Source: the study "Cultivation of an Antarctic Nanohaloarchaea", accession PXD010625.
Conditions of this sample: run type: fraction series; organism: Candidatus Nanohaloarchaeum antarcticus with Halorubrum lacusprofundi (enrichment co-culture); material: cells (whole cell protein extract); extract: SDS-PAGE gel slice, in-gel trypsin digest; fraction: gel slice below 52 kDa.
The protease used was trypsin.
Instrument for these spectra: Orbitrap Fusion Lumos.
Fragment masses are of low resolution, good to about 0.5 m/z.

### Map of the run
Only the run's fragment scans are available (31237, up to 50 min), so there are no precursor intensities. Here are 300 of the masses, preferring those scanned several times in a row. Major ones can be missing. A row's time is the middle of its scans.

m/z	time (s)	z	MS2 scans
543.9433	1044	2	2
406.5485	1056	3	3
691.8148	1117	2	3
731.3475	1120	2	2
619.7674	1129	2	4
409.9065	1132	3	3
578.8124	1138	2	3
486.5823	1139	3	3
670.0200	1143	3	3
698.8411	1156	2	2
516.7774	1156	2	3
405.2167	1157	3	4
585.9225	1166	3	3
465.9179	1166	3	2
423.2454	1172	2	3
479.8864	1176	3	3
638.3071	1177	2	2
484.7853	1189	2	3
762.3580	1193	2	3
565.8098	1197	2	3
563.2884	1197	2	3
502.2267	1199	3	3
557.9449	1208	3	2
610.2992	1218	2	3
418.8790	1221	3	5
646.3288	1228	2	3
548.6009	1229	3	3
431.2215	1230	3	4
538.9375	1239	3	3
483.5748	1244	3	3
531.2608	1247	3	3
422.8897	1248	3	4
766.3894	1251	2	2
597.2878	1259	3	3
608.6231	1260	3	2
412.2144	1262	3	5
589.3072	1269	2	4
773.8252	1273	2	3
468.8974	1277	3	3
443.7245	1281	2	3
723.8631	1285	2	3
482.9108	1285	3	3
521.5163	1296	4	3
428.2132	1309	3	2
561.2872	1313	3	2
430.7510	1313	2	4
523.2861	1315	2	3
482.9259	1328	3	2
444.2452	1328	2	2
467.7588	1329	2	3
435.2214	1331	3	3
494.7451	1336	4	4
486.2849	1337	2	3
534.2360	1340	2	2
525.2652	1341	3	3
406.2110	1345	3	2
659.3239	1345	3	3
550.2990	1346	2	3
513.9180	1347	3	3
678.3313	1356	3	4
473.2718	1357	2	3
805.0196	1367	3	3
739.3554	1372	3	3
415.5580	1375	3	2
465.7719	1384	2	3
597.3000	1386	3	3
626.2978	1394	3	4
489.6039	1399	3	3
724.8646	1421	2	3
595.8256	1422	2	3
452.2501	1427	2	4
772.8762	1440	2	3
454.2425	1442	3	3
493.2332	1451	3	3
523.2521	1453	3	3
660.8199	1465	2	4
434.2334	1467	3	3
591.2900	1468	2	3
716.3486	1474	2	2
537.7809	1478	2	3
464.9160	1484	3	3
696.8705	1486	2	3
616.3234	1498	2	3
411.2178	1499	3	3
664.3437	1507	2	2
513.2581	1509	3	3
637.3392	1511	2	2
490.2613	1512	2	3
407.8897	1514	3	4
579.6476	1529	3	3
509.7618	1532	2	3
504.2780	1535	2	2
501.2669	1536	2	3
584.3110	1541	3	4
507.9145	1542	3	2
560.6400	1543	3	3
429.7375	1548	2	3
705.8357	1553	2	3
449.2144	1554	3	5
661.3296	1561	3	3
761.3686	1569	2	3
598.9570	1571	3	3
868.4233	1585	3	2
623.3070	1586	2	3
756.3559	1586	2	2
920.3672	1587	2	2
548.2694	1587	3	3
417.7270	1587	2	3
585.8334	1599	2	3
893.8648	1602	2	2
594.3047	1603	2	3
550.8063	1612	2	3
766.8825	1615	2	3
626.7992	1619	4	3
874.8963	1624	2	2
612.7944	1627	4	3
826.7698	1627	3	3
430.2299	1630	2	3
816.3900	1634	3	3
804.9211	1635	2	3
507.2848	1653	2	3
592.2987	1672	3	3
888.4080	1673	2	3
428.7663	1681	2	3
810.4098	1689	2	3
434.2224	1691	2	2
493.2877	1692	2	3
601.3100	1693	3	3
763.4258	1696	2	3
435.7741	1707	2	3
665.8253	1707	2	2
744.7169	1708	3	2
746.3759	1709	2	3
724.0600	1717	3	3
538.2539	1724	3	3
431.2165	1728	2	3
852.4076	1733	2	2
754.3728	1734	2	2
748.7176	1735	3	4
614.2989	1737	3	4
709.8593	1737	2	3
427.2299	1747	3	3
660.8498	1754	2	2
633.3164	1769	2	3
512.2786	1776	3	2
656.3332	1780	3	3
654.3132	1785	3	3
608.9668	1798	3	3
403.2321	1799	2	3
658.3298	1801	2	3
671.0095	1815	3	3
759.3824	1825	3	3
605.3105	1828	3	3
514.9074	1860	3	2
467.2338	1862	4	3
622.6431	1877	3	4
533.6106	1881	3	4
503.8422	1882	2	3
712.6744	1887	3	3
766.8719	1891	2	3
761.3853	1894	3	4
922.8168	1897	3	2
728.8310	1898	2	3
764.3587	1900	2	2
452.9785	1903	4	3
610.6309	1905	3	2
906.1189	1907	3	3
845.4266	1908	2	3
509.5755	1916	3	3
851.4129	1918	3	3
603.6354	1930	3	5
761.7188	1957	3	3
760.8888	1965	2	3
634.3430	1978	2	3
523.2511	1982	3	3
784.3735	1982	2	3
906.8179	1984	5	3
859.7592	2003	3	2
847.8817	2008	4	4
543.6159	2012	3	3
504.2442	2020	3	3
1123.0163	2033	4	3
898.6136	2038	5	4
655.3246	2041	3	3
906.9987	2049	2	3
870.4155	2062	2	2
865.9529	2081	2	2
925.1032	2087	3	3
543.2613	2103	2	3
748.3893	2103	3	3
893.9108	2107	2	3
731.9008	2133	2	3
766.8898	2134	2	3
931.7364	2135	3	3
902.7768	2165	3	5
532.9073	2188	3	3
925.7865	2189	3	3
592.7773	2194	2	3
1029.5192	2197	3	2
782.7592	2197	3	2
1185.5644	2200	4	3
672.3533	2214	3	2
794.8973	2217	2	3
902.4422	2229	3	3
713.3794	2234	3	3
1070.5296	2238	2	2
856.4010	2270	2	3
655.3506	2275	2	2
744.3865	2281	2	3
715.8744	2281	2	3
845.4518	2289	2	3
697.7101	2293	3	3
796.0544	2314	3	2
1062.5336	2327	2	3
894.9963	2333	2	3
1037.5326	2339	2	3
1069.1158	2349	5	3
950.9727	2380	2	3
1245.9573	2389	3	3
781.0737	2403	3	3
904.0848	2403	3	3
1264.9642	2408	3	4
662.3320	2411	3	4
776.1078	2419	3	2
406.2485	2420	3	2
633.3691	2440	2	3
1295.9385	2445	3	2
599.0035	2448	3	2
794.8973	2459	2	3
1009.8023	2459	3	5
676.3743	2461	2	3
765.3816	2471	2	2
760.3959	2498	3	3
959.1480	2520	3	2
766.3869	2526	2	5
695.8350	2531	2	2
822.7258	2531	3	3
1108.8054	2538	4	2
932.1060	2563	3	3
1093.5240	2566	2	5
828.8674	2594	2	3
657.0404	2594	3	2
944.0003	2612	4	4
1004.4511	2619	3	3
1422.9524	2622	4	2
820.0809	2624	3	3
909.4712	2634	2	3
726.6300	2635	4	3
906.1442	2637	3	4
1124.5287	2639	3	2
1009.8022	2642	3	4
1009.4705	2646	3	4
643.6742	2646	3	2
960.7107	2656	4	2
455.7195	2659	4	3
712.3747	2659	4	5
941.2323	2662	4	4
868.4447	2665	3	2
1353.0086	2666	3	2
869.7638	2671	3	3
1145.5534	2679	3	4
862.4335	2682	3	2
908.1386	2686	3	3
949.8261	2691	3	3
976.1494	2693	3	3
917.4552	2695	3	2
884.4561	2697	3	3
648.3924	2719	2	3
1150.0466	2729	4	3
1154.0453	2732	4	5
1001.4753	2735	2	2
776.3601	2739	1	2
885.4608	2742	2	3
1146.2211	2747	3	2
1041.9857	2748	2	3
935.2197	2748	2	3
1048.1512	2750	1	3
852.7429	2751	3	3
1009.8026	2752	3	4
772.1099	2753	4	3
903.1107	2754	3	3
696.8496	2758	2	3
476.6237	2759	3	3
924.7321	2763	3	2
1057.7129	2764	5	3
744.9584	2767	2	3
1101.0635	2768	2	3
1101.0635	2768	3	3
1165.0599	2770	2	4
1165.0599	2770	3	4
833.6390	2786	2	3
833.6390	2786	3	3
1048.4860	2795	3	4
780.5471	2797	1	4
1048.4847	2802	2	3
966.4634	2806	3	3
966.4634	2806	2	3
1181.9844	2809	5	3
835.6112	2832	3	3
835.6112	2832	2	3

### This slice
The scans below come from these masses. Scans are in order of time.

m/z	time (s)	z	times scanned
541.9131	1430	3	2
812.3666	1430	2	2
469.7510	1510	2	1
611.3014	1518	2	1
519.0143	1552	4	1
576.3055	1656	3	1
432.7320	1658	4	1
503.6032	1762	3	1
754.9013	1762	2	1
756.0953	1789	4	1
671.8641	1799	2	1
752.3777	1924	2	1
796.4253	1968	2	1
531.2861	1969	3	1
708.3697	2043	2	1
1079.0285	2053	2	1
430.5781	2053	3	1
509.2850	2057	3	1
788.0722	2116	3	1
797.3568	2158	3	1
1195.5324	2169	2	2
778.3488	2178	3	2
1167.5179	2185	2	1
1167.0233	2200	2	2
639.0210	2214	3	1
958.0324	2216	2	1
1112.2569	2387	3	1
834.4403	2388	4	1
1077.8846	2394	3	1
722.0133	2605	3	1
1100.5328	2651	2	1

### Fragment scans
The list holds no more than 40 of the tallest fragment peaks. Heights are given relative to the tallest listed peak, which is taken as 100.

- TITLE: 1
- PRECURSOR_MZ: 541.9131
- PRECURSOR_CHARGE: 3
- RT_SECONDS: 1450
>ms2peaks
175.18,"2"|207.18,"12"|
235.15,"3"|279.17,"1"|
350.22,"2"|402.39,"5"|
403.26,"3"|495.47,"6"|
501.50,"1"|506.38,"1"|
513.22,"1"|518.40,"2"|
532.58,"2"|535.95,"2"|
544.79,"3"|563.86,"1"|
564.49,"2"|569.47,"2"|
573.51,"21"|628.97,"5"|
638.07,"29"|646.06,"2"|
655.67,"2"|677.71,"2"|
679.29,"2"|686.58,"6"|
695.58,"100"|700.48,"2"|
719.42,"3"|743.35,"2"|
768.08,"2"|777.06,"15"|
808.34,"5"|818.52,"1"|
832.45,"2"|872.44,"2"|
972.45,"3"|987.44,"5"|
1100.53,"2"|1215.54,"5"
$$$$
Peptide: AYDEGVADREDIDR, firm, 99%
What each peak is: 175.18 y1; 207.18 a2; 235.15 b2; 350.22 b3; 495.47 y8++; 573.51 y10++; 628.97 y11-H2O++; 638.07 y11++; 686.58 y12-H2O++; 695.58 y12++; 768.08 y13-H2O++; 777.06 y13++; 972.45 y8-NH3

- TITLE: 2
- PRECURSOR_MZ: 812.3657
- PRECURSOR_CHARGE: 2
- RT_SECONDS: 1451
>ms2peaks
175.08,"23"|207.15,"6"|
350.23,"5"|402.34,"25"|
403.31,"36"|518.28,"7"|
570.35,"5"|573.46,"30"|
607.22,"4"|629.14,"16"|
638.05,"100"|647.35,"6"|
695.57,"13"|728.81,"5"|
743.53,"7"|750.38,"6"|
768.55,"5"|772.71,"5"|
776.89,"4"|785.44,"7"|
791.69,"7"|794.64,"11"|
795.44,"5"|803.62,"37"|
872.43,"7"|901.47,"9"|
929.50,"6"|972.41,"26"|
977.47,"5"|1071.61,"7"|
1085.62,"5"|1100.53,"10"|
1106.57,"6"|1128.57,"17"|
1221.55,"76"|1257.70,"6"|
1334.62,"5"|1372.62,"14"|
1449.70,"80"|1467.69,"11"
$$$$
The same neutral mass as scan 1, in a different charge state and at about the same time. Recurring here: scan 1's b3, y1, y10++, y11++, y12++ and y13++.
Peptide: AYDEGVADREDIDR, firm, 99%
What each peak is: 175.08 y1; 207.15 a2; 350.23 b3; 403.31 y3; 573.46 y10++; 607.22 a6; 629.14 y11-H2O++; 638.05 y11++; 647.35 y5; 695.57 y12++; 776.89 y13++; 785.44 y6-H2O; 803.62 precursor-H2O++; 901.47 y7-NH3; 972.41 y8-NH3; 977.47 b9; 1071.61 y9-NH3; 1106.57 b10; 1128.57 y10-NH3; 1221.55 b11; 1257.70 y11-NH3; 1334.62 b12; 1372.62 y12-NH3; 1449.70 b13

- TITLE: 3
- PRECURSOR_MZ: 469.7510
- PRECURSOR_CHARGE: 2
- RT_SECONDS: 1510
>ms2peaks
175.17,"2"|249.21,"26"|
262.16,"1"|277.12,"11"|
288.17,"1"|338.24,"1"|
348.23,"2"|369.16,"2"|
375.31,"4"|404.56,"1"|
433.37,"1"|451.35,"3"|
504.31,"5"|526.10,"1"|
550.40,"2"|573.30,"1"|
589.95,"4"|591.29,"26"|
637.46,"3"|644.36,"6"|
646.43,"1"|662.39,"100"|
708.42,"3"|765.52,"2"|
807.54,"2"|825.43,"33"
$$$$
Peptide: LYASEISR, firm, 99%
What each peak is: 175.17 y1; 249.21 a2; 262.16 y2; 277.12 b2; 348.23 b3; 375.31 y3; 504.31 y4; 591.29 y5; 644.36 y6-H2O; 662.39 y6; 825.43 y7

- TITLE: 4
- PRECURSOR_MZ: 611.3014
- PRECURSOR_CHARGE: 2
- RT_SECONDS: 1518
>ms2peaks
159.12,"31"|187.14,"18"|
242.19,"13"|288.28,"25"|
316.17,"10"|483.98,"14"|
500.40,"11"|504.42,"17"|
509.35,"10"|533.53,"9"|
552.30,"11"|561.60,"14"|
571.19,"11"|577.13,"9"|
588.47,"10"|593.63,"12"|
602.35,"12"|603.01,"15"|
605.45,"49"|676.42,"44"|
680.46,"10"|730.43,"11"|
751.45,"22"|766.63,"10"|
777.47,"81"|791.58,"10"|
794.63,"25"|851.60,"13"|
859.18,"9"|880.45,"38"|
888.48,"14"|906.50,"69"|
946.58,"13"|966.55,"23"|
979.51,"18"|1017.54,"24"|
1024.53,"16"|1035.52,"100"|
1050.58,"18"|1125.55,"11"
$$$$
Peptide: SVEETATTDLR, firm, 99%
What each peak is: 159.12 a2; 187.14 b2; 288.28 y2; 316.17 b3; 504.42 y4; 602.35 precursor-H2O++; 605.45 y5; 676.42 y6; 777.47 y7; 888.48 y8-H2O; 906.50 y8; 1017.54 y9-H2O; 1035.52 y9

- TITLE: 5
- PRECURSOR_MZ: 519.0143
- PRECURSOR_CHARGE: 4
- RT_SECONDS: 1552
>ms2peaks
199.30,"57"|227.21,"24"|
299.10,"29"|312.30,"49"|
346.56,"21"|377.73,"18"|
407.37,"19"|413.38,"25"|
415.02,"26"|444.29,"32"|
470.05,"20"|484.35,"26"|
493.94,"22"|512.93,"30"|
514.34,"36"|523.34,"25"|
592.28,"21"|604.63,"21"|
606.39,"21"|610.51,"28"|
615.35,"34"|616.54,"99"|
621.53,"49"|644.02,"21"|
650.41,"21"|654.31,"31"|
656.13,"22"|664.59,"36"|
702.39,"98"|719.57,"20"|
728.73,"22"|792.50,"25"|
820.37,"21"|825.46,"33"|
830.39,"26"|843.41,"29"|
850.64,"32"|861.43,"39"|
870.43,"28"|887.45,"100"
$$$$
Peptide: no reliable match

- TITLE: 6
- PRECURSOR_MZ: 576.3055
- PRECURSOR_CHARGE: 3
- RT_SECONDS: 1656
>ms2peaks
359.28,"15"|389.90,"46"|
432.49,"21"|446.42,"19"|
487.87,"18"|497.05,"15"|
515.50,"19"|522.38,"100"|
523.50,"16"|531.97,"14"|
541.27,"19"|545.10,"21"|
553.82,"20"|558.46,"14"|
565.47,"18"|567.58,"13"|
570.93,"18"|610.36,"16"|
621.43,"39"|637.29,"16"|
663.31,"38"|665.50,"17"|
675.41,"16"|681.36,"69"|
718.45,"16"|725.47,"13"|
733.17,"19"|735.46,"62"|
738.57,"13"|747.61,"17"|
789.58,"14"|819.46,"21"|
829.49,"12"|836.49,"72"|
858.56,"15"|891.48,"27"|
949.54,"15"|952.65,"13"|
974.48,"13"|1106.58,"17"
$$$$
Peptide: AYHHTAPITNVYAIR, firm, 99%
What each peak is: 359.28 y3; 389.90 b7++; 446.42 b8++; 487.87 b9-H2O++; 497.05 b9++; 522.38 y4; 523.50 y4 M+1; 553.82 b10++; 621.43 y5; 663.31 b6-H2O; 681.36 b6; 718.45 y6-NH3; 735.46 y6; 819.46 y7-NH3 or y14-H2O++; 836.49 y7; 891.48 b8; 949.54 y8; 974.48 b9-H2O; 1106.58 b10

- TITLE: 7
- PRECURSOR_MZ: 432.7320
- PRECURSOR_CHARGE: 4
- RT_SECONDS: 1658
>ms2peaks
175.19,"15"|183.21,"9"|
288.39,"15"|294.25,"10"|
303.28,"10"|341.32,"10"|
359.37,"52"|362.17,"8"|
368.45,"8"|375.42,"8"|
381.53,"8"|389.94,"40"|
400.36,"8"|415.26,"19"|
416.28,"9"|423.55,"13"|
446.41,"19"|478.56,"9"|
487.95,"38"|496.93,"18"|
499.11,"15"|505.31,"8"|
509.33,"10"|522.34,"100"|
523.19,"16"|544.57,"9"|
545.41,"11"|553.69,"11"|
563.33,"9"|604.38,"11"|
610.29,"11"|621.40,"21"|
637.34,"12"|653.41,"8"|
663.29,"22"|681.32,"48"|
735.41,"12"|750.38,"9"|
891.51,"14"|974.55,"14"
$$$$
Peptide: AYHHTAPITNVYAIR at M+1, firm, 99%
What each peak is: 175.19 y1; 288.39 y2; 341.32 b6++ or y3-H2O; 359.37 y3; 368.45 y6++; 389.94 b7++; 446.41 b8++; 487.95 b9-H2O++; 496.93 b9++; 505.31 y4-NH3; 509.33 b4; 522.34 y4; 523.19 y4 M+1; 553.69 b10++; 604.38 y5-NH3; 610.29 b5; 621.40 y5; 653.41 a6; 663.29 b6-H2O; 681.32 b6; 735.41 y6; 891.51 b8; 974.55 b9-H2O

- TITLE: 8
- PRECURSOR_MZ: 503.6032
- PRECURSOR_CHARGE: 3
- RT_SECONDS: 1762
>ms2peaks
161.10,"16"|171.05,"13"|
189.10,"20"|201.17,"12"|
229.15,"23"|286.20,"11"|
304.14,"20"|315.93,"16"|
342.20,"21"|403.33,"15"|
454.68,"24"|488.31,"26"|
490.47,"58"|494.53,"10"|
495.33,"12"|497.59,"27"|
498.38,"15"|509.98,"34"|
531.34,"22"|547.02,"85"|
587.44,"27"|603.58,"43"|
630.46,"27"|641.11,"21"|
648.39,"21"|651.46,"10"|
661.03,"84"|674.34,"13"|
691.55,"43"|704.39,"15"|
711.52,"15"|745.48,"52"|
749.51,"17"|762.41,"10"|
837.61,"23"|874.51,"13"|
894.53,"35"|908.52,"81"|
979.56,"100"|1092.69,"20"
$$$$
Peptide: STDLLAYDVKNAAK, firm, 99%
What each peak is: 161.10 a2; 171.05 b2-H2O; 189.10 b2; 201.17 y2-NH3; 286.20 b3-H2O; 304.14 b3; 315.93 y6++; 403.33 y4; 454.68 y8++; 490.47 y9++; 497.59 precursor-H2O+++; 531.34 y5; 547.02 y10++; 603.58 y11++; 630.46 y6; 661.03 y12++; 711.52 y13++; 745.48 y7; 908.52 y8; 979.56 y9; 1092.69 y10

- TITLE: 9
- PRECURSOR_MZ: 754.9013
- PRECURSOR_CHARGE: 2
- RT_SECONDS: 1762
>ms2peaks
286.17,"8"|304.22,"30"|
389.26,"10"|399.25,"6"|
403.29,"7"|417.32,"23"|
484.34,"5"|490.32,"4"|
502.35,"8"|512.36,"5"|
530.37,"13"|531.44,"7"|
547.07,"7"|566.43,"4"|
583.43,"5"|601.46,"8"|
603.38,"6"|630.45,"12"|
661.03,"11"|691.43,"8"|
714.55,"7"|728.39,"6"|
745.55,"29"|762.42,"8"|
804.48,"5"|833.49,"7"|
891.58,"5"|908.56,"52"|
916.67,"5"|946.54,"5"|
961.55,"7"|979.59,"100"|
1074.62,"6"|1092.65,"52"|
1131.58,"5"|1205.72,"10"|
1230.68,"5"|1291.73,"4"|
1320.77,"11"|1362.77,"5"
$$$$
The same neutral mass as scan 8, in a different charge state and at about the same time. Recurring here: scan 8's y7, y8, y9, y9++, y10, y10++, y11++ and y12++.
Peptide: STDLLAYDVKNAAK, firm, 99%
What each peak is: 286.17 b3-H2O; 304.22 b3; 389.26 a4; 399.25 b4-H2O; 403.29 y4; 417.32 b4; 490.32 y9++; 502.35 a5; 512.36 b5-H2O; 530.37 b5; 531.44 y5; 547.07 y10++; 583.43 b6-H2O; 601.46 b6; 603.38 y11++; 630.45 y6; 661.03 y12++; 728.39 y7-NH3; 745.55 y7; 891.58 y8-NH3; 908.56 y8; 979.59 y9; 1074.62 y10-H2O; 1092.65 y10; 1205.72 y11; 1291.73 b12; 1320.77 y12; 1362.77 b13

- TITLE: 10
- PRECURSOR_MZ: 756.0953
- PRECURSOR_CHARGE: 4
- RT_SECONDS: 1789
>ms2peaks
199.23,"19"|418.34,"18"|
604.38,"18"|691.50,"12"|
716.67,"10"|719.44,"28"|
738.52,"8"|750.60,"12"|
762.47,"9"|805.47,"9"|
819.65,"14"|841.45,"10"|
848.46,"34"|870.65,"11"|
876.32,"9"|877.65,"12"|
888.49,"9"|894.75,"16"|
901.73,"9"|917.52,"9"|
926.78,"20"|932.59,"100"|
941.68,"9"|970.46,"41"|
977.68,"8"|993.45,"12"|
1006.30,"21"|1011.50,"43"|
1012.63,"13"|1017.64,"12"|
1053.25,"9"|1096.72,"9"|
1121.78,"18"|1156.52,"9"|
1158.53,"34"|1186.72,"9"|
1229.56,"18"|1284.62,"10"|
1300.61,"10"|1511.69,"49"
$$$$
Peptide: IIDATHEHAAC(+57.02)YKPNAAFYEDADGWR, firm, 99%
What each peak is: 199.23 a2; 418.34 y3; 604.38 y5; 719.44 y6; 762.47 b7-H2O; 848.46 y7; 870.65 y22+++; 917.52 b8; 932.59 b17++; 970.46 y25+++ or b9-H2O; 993.45 y8-H2O; 1006.30 b18++; 1011.50 y8; 1012.63 y8 M+1; 1017.64 y17++; 1053.25 y18++; 1121.78 y19++; 1158.53 y9; 1229.56 y10; 1300.61 y11; 1511.69 y13

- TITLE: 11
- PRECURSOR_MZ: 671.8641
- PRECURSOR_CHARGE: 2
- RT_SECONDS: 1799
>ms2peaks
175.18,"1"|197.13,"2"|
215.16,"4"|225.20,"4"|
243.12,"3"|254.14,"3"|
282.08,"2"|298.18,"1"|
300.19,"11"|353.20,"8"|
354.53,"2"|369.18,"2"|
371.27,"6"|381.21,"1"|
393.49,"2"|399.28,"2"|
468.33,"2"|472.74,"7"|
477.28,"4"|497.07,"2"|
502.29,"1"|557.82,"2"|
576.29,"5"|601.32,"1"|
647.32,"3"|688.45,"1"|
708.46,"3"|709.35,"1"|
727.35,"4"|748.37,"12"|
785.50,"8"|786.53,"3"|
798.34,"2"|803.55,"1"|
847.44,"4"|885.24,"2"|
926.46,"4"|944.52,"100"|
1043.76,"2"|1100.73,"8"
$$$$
Peptide: ELGVPVTAVGSDAK, firm, 99%
What each peak is: 215.16 a2; 225.20 b2-H2O; 243.12 b2; 282.08 b3-H2O; 300.19 b3; 371.27 a4; 381.21 b4-H2O; 472.74 y10++; 477.28 y5; 576.29 y6; 647.32 y7; 748.37 y8; 847.44 y9; 926.46 y10-H2O; 944.52 y10; 1100.73 y12

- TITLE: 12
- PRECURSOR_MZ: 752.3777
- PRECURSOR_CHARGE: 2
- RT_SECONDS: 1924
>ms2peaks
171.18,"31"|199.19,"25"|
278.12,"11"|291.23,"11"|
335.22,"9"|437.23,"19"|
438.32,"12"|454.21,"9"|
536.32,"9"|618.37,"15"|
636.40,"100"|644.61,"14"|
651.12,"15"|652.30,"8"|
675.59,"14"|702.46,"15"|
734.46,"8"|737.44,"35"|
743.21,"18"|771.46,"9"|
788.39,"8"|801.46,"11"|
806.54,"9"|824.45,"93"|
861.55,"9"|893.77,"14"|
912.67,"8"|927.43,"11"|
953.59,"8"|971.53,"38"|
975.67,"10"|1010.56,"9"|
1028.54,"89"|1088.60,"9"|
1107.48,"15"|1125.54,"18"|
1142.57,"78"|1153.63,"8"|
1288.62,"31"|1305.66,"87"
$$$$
Peptide: VVYNGFSTPTFSGK, firm, 99%
What each peak is: 171.18 a2; 199.19 b2; 291.23 y3; 438.32 y4; 618.37 y6-H2O; 636.40 y6; 737.44 y7; 806.54 y8-H2O; 824.45 y8; 953.59 y9-H2O; 971.53 y9; 1010.56 y10-H2O; 1028.54 y10; 1125.54 y11-NH3; 1142.57 y11; 1288.62 y12-NH3; 1305.66 y12

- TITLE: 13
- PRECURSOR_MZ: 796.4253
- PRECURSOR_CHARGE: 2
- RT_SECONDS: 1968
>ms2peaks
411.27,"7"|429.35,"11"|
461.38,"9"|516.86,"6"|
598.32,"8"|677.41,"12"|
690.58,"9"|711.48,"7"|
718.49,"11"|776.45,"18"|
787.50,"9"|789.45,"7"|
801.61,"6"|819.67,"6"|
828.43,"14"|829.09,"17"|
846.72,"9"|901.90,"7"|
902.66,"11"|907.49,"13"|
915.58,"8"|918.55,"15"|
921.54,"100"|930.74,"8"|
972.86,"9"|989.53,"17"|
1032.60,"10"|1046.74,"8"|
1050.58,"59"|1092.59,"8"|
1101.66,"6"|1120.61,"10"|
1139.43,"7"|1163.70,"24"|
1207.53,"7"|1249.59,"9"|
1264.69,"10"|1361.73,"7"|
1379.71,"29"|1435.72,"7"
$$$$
Peptide: VLDTIEPLLNHDGR, firm, 99%
What each peak is: 411.27 b4-H2O; 429.35 b4; 461.38 y8++; 516.86 y9-H2O++; 598.32 y5; 690.58 y12++; 711.48 y6; 787.50 precursor-H2O++; 921.54 y8; 1032.60 y9-H2O; 1050.58 y9; 1163.70 y10; 1264.69 y11; 1361.73 y12-H2O; 1379.71 y12

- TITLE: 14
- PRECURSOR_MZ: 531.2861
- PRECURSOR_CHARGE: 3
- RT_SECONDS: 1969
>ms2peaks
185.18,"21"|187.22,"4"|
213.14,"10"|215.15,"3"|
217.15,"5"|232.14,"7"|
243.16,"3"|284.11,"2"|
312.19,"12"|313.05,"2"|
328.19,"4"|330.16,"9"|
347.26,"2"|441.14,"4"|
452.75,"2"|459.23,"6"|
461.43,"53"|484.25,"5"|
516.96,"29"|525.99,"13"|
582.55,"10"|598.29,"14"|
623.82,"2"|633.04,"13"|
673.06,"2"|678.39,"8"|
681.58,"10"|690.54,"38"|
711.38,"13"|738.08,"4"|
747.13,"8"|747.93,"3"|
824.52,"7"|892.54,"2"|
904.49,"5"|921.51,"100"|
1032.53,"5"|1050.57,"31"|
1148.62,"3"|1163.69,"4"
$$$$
Same neutral mass as scan 13, at another charge and at about the same time. The peaks in common include scan 13's y5, y6, y8, y8++, y9, y10 and y12++.
Peptide: VLDTIEPLLNHDGR, firm, 99%
What each peak is: 185.18 a2; 213.14 b2; 232.14 y2; 328.19 b3; 330.16 y3-NH3; 347.26 y3; 461.43 y8++; 484.25 y4; 516.96 y9-H2O++; 525.99 y9++; 582.55 y10++; 598.29 y5; 633.04 y11++; 690.54 y12++; 711.38 y6; 738.08 y13-H2O++; 747.13 y13++; 824.52 y7; 904.49 y8-NH3; 921.51 y8; 1032.53 y9-H2O; 1050.57 y9; 1163.69 y10

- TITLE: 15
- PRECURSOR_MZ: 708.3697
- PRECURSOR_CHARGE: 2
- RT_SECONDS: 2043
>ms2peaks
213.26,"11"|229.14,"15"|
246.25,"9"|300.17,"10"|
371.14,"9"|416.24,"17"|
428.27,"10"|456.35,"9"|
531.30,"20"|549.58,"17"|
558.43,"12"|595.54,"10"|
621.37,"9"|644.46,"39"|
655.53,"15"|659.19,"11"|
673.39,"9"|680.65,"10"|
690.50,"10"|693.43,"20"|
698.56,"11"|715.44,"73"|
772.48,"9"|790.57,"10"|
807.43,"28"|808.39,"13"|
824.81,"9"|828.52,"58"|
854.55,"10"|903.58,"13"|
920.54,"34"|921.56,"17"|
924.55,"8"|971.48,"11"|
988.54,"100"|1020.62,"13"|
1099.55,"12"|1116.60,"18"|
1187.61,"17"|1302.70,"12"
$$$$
Peptide: LDAQC(+57.02)LALDAVAR, firm, 99%
What each peak is: 229.14 b2; 246.25 y2; 300.17 b3; 416.24 y4; 428.27 b4; 531.30 y5; 644.46 y6; 673.39 a6; 715.44 y7; 772.48 b7; 828.52 y8; 971.48 y9-NH3; 988.54 y9; 1099.55 y10-NH3; 1116.60 y10; 1187.61 y11; 1302.70 y12

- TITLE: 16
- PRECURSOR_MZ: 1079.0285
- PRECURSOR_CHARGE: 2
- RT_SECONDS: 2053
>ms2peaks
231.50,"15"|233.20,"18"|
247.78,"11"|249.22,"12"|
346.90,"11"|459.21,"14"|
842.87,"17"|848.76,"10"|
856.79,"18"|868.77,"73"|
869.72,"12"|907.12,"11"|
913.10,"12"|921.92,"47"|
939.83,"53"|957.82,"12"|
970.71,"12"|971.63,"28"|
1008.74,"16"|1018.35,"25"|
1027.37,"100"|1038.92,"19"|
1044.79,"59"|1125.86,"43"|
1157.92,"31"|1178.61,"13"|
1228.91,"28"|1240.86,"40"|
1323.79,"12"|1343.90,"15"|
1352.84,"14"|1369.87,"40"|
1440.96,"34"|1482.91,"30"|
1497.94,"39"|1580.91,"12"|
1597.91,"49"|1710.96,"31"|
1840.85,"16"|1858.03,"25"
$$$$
Peptide: none found

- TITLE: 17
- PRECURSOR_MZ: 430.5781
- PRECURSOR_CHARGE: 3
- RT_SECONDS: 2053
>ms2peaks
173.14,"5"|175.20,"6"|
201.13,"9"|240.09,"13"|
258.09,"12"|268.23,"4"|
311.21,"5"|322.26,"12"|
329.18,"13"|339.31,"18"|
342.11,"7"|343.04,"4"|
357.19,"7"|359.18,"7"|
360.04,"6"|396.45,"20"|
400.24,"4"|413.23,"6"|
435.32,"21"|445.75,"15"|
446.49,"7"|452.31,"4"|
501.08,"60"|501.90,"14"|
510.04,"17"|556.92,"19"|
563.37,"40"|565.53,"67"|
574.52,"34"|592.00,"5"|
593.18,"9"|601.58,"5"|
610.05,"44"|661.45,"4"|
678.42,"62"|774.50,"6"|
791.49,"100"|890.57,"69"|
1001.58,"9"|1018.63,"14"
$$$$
Peptide: AAEQVLDKLFR, firm, 99%
What each peak is: 175.20 y1; 322.26 y2; 396.45 y6++; 400.24 b4; 435.32 y3; 445.75 y7++; 510.04 y8++; 563.37 y4; 565.53 y9-H2O++; 574.52 y9++; 610.05 y10++; 661.45 y5-NH3; 678.42 y5; 774.50 y6-NH3; 791.49 y6; 890.57 y7; 1001.58 y8-NH3; 1018.63 y8

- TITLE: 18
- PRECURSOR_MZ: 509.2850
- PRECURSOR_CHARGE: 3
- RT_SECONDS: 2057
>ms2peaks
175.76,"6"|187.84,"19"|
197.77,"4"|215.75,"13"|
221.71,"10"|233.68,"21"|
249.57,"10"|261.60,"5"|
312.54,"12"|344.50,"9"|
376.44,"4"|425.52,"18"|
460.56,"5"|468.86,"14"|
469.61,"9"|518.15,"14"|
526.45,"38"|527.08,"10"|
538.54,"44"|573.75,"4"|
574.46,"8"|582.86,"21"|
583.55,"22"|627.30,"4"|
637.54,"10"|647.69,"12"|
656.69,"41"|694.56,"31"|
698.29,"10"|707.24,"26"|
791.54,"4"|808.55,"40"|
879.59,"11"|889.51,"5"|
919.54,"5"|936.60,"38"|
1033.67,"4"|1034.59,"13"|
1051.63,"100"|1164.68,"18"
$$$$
Peptide: ITFIDGANGVLLHR, good, 90%
What each peak is: 425.52 y3; 468.86 y9++; 526.45 y10++; 538.54 y4; 582.86 y11++; 637.54 y5; 647.69 y12-H2O++; 656.69 y12++; 694.56 y6; 707.24 y13++; 791.54 y7-NH3; 808.55 y7; 879.59 y8; 889.51 b9; 919.54 y9-NH3; 936.60 y9; 1033.67 y10-H2O; 1034.59 y10-NH3; 1051.63 y10; 1164.68 y11

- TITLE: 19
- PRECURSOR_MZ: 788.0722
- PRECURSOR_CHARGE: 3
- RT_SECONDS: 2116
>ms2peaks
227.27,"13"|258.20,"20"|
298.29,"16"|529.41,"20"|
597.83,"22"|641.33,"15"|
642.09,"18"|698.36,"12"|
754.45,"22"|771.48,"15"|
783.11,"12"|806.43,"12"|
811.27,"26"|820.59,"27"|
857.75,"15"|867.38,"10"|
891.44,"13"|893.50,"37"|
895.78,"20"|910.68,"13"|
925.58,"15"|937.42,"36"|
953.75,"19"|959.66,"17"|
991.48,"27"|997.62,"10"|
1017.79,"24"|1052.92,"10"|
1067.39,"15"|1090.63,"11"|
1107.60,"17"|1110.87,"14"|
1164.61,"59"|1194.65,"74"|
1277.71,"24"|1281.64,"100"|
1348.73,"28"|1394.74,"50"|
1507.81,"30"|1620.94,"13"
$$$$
Peptide: AADAGADGLLLISPYYNKPEQR, firm, 99%
What each peak is: 258.20 b3; 529.41 y4; 597.83 y9++ or y15+++; 641.33 y10++; 698.36 y11++; 754.45 y12++ or y6-NH3; 771.48 y6; 811.27 y13++; 867.38 y14++; 953.75 y16++; 1017.79 y18++; 1052.92 y19++; 1110.87 y20++; 1194.65 y9; 1281.64 y10; 1394.74 y11; 1507.81 y12; 1620.94 y13

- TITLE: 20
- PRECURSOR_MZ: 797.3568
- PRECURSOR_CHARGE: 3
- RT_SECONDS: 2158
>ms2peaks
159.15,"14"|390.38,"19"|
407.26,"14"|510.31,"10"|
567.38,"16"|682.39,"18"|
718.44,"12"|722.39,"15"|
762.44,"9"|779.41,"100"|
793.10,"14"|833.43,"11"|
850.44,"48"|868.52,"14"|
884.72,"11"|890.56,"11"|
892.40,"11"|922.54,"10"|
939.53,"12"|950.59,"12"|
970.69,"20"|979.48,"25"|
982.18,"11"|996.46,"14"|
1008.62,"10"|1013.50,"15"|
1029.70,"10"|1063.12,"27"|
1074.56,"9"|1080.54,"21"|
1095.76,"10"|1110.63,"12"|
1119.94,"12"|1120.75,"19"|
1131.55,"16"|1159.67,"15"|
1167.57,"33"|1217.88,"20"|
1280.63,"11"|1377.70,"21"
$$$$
Peptide: GYWVDNDYPLSTEAPD(+57.02)FTSR, fair, 70%
What each peak is: 159.15 imm(W); 390.38 y6++; 407.26 b3; 510.31 y4; 682.39 y5; 779.41 y6; 833.43 y7-NH3 or b7-NH3; 850.44 y7; 979.48 y8; 996.46 b8-NH3; 1013.50 b8; 1080.54 y9; 1110.63 b9; 1167.57 y10; 1280.63 y11; 1377.70 y12

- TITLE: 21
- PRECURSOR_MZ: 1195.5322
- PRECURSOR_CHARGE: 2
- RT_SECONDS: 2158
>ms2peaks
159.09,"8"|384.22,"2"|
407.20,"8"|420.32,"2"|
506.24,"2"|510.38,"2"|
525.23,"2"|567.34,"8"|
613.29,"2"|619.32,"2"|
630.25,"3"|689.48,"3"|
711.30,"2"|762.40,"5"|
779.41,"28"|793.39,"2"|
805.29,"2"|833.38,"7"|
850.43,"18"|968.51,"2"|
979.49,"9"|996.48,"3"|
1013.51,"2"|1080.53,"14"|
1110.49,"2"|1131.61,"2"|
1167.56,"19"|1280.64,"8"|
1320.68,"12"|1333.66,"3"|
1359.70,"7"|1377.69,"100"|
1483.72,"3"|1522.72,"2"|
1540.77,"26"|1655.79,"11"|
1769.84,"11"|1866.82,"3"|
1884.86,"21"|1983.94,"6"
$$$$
Peptide: GYWVDNDYPLSTEAPD(+57.02)FTSR, speculative, 35%
What each peak is: 159.09 imm(W); 407.20 b3; 506.24 b4; 510.38 y4; 689.48 y12++; 762.40 y6-NH3; 779.41 y6; 850.43 y7 or b7; 979.49 y8; 996.48 b8-NH3; 1013.51 b8; 1080.53 y9; 1110.49 b9; 1167.56 y10; 1280.64 y11; 1359.70 y12-H2O; 1377.69 y12; 1540.77 y13; 1655.79 y14; 1769.84 y15; 1866.82 y16-H2O; 1884.86 y16; 1983.94 y17

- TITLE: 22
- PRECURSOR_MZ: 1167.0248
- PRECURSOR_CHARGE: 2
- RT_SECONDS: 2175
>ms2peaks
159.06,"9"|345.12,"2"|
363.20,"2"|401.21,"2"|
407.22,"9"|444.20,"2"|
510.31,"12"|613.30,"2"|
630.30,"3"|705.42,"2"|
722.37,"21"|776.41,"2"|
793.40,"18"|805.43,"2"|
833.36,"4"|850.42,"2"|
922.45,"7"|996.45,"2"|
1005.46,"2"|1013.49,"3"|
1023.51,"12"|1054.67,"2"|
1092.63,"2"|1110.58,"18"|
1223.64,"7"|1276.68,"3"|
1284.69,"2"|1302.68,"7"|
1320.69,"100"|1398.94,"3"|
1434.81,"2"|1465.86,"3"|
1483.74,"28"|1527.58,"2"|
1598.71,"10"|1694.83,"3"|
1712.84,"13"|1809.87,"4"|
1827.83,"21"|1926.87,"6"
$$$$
Peptide: GYWVDNDYPLSTEAPDFTSR, firm, 99%
What each peak is: 159.06 imm(W); 345.12 y3-H2O; 363.20 y3; 407.22 b3; 510.31 y4; 705.42 y6-NH3; 722.37 y6; 776.41 y7-NH3; 793.40 y7; 833.36 b7-NH3; 850.42 b7; 922.45 y8; 996.45 b8-NH3; 1005.46 y9-H2O; 1013.49 b8; 1023.51 y9; 1110.58 y10 or b9; 1302.68 y12-H2O; 1320.69 y12; 1465.86 y13-H2O; 1483.74 y13; 1598.71 y14; 1694.83 y15-H2O; 1712.84 y15; 1809.87 y16-H2O; 1827.83 y16; 1926.87 y17

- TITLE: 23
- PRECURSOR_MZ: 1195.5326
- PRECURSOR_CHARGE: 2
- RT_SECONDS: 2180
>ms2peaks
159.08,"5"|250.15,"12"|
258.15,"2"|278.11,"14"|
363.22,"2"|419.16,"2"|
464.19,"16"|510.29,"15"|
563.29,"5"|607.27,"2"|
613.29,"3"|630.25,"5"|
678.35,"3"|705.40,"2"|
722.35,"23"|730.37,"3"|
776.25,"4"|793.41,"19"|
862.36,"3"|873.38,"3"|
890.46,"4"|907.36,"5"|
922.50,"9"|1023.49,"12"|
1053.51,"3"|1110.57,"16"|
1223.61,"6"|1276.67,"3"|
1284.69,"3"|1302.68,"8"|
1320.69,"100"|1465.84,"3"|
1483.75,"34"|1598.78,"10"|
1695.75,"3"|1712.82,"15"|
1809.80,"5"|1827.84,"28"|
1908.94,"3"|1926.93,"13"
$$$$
Against scan 22, this peptide measures about 57.02 Da heavier. The peaks in common include that scan's y8, y9, y12, y13, y14, y15, y16 and y17. Shifted by that mass: that scan's b3 to 464.19, b7 to 907.36.
Peptide: (+57.02)-GYWVDNDYPLSTEAPDFTSR, fair, 70%
What each peak is: 159.08 imm(W); 250.15 a2; 278.11 b2; 363.22 y3; 464.19 b3; 510.29 y4; 563.29 b4; 607.27 y5-H2O; 678.35 b5; 705.40 y6-NH3; 722.35 y6; 776.25 y7-NH3; 793.41 y7; 890.46 b7-NH3; 907.36 b7; 922.50 y8; 1023.49 y9; 1053.51 b8-NH3; 1110.57 y10; 1223.61 y11; 1302.68 y12-H2O; 1320.69 y12; 1465.84 y13-H2O; 1483.75 y13; 1598.78 y14; 1695.75 y15-NH3; 1712.82 y15; 1809.80 y16-H2O; 1827.84 y16; 1908.94 y17-H2O; 1926.93 y17

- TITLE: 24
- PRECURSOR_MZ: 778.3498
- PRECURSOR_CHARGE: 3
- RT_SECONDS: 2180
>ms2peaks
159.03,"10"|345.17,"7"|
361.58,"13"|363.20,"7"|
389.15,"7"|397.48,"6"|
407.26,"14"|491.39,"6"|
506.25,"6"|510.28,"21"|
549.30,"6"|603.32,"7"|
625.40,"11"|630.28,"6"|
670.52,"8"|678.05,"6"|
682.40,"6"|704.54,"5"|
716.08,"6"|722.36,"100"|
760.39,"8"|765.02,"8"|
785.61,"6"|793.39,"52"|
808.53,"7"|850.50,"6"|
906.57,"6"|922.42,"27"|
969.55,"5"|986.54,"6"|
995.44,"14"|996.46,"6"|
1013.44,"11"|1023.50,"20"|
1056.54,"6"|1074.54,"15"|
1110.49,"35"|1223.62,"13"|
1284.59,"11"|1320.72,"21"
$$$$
Same neutral mass as scan 22, in a different charge state and at about the same time. The peaks in common include that scan's b8, y3, y4, y6, y7, y8, y9 and y12.
Peptide: GYWVDNDYPLSTEAPDFTSR, firm, 99%
What each peak is: 159.03 imm(W); 345.17 y3-H2O; 361.58 y6++; 363.20 y3; 389.15 b3-H2O; 407.26 b3; 506.25 b4; 510.28 y4; 625.40 y5; 722.36 y6; 793.39 y7; 850.50 b7; 922.42 y8; 995.44 b8-H2O; 1013.44 b8; 1023.50 y9; 1110.49 y10 or b9; 1223.62 y11 or b10; 1320.72 y12

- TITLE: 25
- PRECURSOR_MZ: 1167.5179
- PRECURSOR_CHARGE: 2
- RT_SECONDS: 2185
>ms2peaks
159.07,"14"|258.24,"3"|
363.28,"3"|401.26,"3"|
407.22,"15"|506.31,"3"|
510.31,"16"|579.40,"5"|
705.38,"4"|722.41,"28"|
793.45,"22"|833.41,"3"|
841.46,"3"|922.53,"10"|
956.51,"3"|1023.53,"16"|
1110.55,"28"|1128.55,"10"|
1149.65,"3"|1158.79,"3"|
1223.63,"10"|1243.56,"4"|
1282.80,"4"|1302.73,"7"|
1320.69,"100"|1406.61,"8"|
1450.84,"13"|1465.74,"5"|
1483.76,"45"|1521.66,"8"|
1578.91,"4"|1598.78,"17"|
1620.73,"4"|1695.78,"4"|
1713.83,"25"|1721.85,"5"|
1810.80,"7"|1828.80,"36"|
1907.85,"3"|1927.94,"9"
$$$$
Compared with scan 22, the neutral mass is about 0.99 Da heavier. Shared peaks include that scan's y4, y6, y7, y8, y9, y12, y13 and y14.
Peptide: GYWVDN(+0.98)DYPLSTEAPDFTSR, firm, 98%
What each peak is: 159.07 imm(W); 363.28 y3; 407.22 b3; 506.31 b4; 510.31 y4; 705.38 y6-NH3; 722.41 y6; 793.45 y7; 833.41 b7-H2O; 922.53 y8; 1023.53 y9; 1110.55 y10; 1158.79 precursor-H2O++; 1223.63 y11; 1302.73 y12-H2O; 1320.69 y12; 1465.74 y13-H2O; 1483.76 y13; 1598.78 y14; 1695.78 y15-H2O; 1713.83 y15; 1810.80 y16-H2O; 1828.80 y16; 1927.94 y17

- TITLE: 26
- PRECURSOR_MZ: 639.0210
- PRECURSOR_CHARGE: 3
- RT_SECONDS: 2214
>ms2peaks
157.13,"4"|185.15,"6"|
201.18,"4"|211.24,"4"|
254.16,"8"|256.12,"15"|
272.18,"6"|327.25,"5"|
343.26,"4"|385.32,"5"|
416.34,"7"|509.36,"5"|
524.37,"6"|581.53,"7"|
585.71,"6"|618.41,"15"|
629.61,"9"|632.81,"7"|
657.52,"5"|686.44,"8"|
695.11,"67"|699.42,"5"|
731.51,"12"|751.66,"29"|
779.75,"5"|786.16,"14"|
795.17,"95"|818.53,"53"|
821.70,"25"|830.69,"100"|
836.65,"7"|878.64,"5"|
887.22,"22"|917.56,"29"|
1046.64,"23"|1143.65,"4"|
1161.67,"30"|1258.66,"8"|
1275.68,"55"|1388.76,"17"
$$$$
Peptide: AAIASLLNDEVSLSDKLR, firm, 99%
What each peak is: 157.13 y1-H2O; 256.12 b3; 327.25 b4; 416.34 y3; 509.36 b6-H2O; 581.53 y10++; 618.41 y5; 629.61 y11-H2O++; 695.11 y12++; 731.51 y6; 751.66 y13++; 786.16 y14-H2O++; 795.17 y14++; 818.53 y7; 821.70 y15-H2O++; 830.69 y15++; 887.22 y16++; 917.56 y8; 1046.64 y9; 1143.65 y10-H2O; 1161.67 y10; 1258.66 y11-NH3; 1275.68 y11; 1388.76 y12

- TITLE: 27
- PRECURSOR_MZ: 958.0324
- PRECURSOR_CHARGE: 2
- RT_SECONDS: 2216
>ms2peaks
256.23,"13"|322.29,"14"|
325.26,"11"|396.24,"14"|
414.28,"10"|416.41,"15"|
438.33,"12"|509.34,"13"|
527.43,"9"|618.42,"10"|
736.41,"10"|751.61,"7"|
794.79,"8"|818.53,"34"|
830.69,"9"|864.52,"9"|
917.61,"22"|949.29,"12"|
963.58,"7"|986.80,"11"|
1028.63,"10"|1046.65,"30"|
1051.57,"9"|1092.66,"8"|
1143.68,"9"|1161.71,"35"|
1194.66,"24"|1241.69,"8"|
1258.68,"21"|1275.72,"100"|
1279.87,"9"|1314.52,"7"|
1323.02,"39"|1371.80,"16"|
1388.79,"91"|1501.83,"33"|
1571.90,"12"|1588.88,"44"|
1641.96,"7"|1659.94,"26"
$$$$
Same neutral mass as scan 26, in a different charge state and at about the same time. The peaks in common include that scan's y7, y8, y9, y10, y11, y12, y13++ and y15++.
Peptide: AAIASLLNDEVSLSDKLR, firm, 99%
What each peak is: 256.23 b3; 396.24 b5-H2O; 414.28 b5; 416.41 y3; 509.34 b6-H2O; 527.43 b6; 618.42 y5; 736.41 b8-H2O; 751.61 y13++; 818.53 y7; 830.69 y15++; 917.61 y8; 949.29 precursor-H2O++; 1028.63 y9-H2O; 1046.65 y9; 1143.68 y10-H2O; 1161.71 y10; 1258.68 y11-NH3; 1275.72 y11; 1279.87 b13-H2O; 1371.80 y12-NH3; 1388.79 y12; 1501.83 y13; 1571.90 y14-NH3; 1588.88 y14; 1641.96 y15-H2O; 1659.94 y15

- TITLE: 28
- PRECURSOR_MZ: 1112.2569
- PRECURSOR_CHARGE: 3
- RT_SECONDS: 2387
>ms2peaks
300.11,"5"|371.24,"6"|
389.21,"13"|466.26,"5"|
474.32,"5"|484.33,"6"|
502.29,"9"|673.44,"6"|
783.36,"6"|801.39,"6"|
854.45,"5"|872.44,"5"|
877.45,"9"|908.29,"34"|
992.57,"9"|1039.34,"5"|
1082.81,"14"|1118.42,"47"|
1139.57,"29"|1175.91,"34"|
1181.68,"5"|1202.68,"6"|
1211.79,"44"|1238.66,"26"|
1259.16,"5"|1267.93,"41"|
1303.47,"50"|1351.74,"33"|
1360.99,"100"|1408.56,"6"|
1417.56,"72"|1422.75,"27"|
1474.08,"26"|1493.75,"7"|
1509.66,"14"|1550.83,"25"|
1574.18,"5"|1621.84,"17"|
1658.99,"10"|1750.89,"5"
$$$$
Peptide: STEALIDALADASFDRPPALVSNAHVTGLGVAR, good, 90%
What each peak is: 300.11 b3-H2O; 371.24 b4-H2O; 389.21 b4; 474.32 a5; 484.33 b5-H2O; 502.29 b5; 673.44 y7; 783.36 b8-H2O; 801.39 b8; 908.29 y18++; 1039.34 y20++; 1082.81 y21++; 1118.42 y22++; 1175.91 y23++; 1181.68 y12; 1267.93 y25++; 1303.47 y26++; 1351.74 y27-H2O++; 1360.99 y27++; 1417.56 y28++; 1474.08 y29++; 1509.66 y30++; 1574.18 y31++; 1658.99 y17

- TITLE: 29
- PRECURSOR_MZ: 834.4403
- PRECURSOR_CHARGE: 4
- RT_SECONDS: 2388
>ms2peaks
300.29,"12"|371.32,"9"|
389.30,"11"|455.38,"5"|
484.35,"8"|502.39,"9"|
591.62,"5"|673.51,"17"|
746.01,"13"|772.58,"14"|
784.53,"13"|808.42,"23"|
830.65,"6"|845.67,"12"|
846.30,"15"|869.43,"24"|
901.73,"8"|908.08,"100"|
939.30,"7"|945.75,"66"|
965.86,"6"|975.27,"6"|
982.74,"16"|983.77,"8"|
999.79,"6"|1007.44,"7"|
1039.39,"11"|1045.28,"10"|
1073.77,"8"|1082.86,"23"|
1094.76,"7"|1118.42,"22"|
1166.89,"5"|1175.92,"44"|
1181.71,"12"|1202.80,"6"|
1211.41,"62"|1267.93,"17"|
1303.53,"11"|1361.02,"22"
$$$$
The same neutral mass as scan 28, at another charge and at about the same time. Shared peaks include scan 28's y18++, y20++, y21++, y22++, y23++, y25++, y26++ and y27++.
Peptide: STEALIDALADASFDRPPALVSNAHVTGLGVAR, firm, 99%
What each peak is: 300.29 b3-H2O; 371.32 b4-H2O; 389.30 b4; 455.38 y9++; 484.35 b5-H2O; 502.39 b5; 591.62 y12++; 673.51 y7; 746.01 y22+++; 772.58 y8; 784.53 y23+++ or b8-NH3; 845.67 y25+++; 869.43 y26+++; 908.08 y18++; 965.86 y19++; 1039.39 y20++; 1073.77 y21-H2O++; 1082.86 y21++; 1094.76 y11; 1118.42 y22++; 1166.89 y23-H2O++; 1175.92 y23++; 1181.71 y12; 1211.41 y24++; 1267.93 y25++; 1303.53 y26++; 1361.02 y27++

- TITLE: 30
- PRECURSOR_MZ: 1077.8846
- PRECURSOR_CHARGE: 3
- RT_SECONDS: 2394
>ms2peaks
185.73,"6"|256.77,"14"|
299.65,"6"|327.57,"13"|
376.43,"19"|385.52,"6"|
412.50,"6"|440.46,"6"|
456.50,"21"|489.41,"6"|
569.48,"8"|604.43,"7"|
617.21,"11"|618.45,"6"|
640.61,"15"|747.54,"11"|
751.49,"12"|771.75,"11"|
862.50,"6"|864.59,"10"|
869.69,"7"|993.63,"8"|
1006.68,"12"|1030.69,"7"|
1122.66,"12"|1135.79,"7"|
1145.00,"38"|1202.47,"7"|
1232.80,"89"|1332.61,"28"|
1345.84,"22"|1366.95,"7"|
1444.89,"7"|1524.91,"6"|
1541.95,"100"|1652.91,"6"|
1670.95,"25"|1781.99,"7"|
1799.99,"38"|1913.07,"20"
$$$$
Peptide: LAAALEPYDPMFIEEPVLPEHNDALPAIR, firm, 99%
What each peak is: 327.57 b4; 412.50 a5; 440.46 b5; 456.50 y4; 569.48 y5 or b6; 617.21 y11++; 640.61 y6; 771.75 y14++; 869.69 y8; 1006.68 y9; 1030.69 y18++; 1135.79 y10; 1145.00 y20++; 1202.47 y21++; 1232.80 y11; 1332.61 y23++ or b24++; 1345.84 y12; 1444.89 y13; 1541.95 y14; 1652.91 y15-H2O; 1670.95 y15; 1781.99 y16-H2O; 1799.99 y16; 1913.07 y17

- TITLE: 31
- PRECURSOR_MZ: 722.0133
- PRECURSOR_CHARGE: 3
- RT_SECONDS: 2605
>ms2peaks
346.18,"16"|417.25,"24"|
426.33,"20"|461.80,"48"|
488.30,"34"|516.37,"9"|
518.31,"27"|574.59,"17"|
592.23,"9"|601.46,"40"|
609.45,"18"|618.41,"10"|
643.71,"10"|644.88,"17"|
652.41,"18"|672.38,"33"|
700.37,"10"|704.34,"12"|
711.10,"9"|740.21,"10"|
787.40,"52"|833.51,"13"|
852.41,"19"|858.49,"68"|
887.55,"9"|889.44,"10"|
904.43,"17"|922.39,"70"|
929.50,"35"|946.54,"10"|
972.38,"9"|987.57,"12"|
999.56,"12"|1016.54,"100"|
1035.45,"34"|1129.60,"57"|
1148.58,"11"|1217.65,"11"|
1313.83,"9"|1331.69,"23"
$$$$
Peptide: WC(+57.02)ASSMQAIISAADAIAAGNR, firm, 99%
What each peak is: 346.18 y3; 417.25 y4; 426.33 b7++; 461.80 b8++; 488.30 y5; 518.31 b9++; 574.59 b10++; 592.23 b5; 601.46 y6; 609.45 b11-H2O++; 618.41 b11++; 644.88 b12-H2O++; 672.38 y7; 787.40 y8; 858.49 y9; 904.43 b8-H2O; 922.39 b8; 929.50 y10; 1016.54 y11; 1035.45 b9; 1129.60 y12; 1148.58 b10; 1313.83 y14

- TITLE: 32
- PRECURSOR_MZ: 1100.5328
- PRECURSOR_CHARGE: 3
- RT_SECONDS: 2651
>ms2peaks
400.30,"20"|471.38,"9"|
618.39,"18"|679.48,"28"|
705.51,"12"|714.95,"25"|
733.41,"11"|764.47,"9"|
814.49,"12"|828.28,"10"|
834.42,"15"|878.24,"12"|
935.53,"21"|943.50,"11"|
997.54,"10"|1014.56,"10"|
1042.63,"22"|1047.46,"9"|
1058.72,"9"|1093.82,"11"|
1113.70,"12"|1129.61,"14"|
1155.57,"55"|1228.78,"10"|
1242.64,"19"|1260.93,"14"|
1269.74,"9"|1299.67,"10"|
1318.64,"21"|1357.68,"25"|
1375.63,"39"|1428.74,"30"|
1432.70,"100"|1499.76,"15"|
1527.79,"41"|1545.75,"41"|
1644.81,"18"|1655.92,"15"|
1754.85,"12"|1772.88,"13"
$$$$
Peptide: LDASEAAREVAEDAVQVLGGYGYTTDFAPQR, firm, 99%
What each peak is: 400.30 y3; 471.38 y4; 618.39 y5; 679.48 b13++; 714.95 b14++; 733.41 y6; 764.47 b15++; 814.49 b8; 828.28 b16++; 834.42 y7; 878.24 b17++ or y16-H2O++; 935.53 y8; 943.50 b9; 1014.56 a10; 1042.63 b10; 1113.70 b11; 1129.61 y21++; 1155.57 y10; 1242.64 b12; 1318.64 y11; 1375.63 y12; 1428.74 b14; 1432.70 y13; 1527.79 b15; 1545.75 y14; 1644.81 y15; 1655.92 b16; 1754.85 b17 or y16-H2O; 1772.88 y16

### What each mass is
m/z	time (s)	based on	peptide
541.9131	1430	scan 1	AYDEGVADREDIDR
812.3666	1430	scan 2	AYDEGVADREDIDR
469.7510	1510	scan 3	LYASEISR
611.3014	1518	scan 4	SVEETATTDLR
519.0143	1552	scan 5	unassigned
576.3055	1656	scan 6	AYHHTAPITNVYAIR
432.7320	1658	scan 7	AYHHTAPITNVYAIR at M+1
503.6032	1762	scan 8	STDLLAYDVKNAAK
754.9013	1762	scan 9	STDLLAYDVKNAAK
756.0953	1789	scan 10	IIDATHEHAAC(+57.02)YKPNAAFYEDADGWR
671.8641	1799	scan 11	ELGVPVTAVGSDAK
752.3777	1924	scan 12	VVYNGFSTPTFSGK
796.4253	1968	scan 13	VLDTIEPLLNHDGR
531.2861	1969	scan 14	VLDTIEPLLNHDGR
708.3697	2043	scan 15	LDAQC(+57.02)LALDAVAR
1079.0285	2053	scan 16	unassigned
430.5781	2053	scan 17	AAEQVLDKLFR
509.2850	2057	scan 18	ITFIDGANGVLLHR
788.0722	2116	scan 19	AADAGADGLLLISPYYNKPEQR
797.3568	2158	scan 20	GYWVDNDYPLSTEAPD(+57.02)FTSR (uncertain)
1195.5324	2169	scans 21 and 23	(+57.02)-GYWVDNDYPLSTEAPDFTSR (uncertain)
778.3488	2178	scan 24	GYWVDNDYPLSTEAPDFTSR
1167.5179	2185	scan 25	GYWVDN(+0.98)DYPLSTEAPDFTSR
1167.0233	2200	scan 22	GYWVDNDYPLSTEAPDFTSR
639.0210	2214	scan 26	AAIASLLNDEVSLSDKLR
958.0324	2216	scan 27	AAIASLLNDEVSLSDKLR
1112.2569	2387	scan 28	STEALIDALADASFDRPPALVSNAHVTGLGVAR
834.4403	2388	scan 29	STEALIDALADASFDRPPALVSNAHVTGLGVAR
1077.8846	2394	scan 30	LAAALEPYDPMFIEEPVLPEHNDALPAIR
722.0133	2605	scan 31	WC(+57.02)ASSMQAIISAADAIAAGNR
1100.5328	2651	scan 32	LDASEAAREVAEDAVQVLGGYGYTTDFAPQR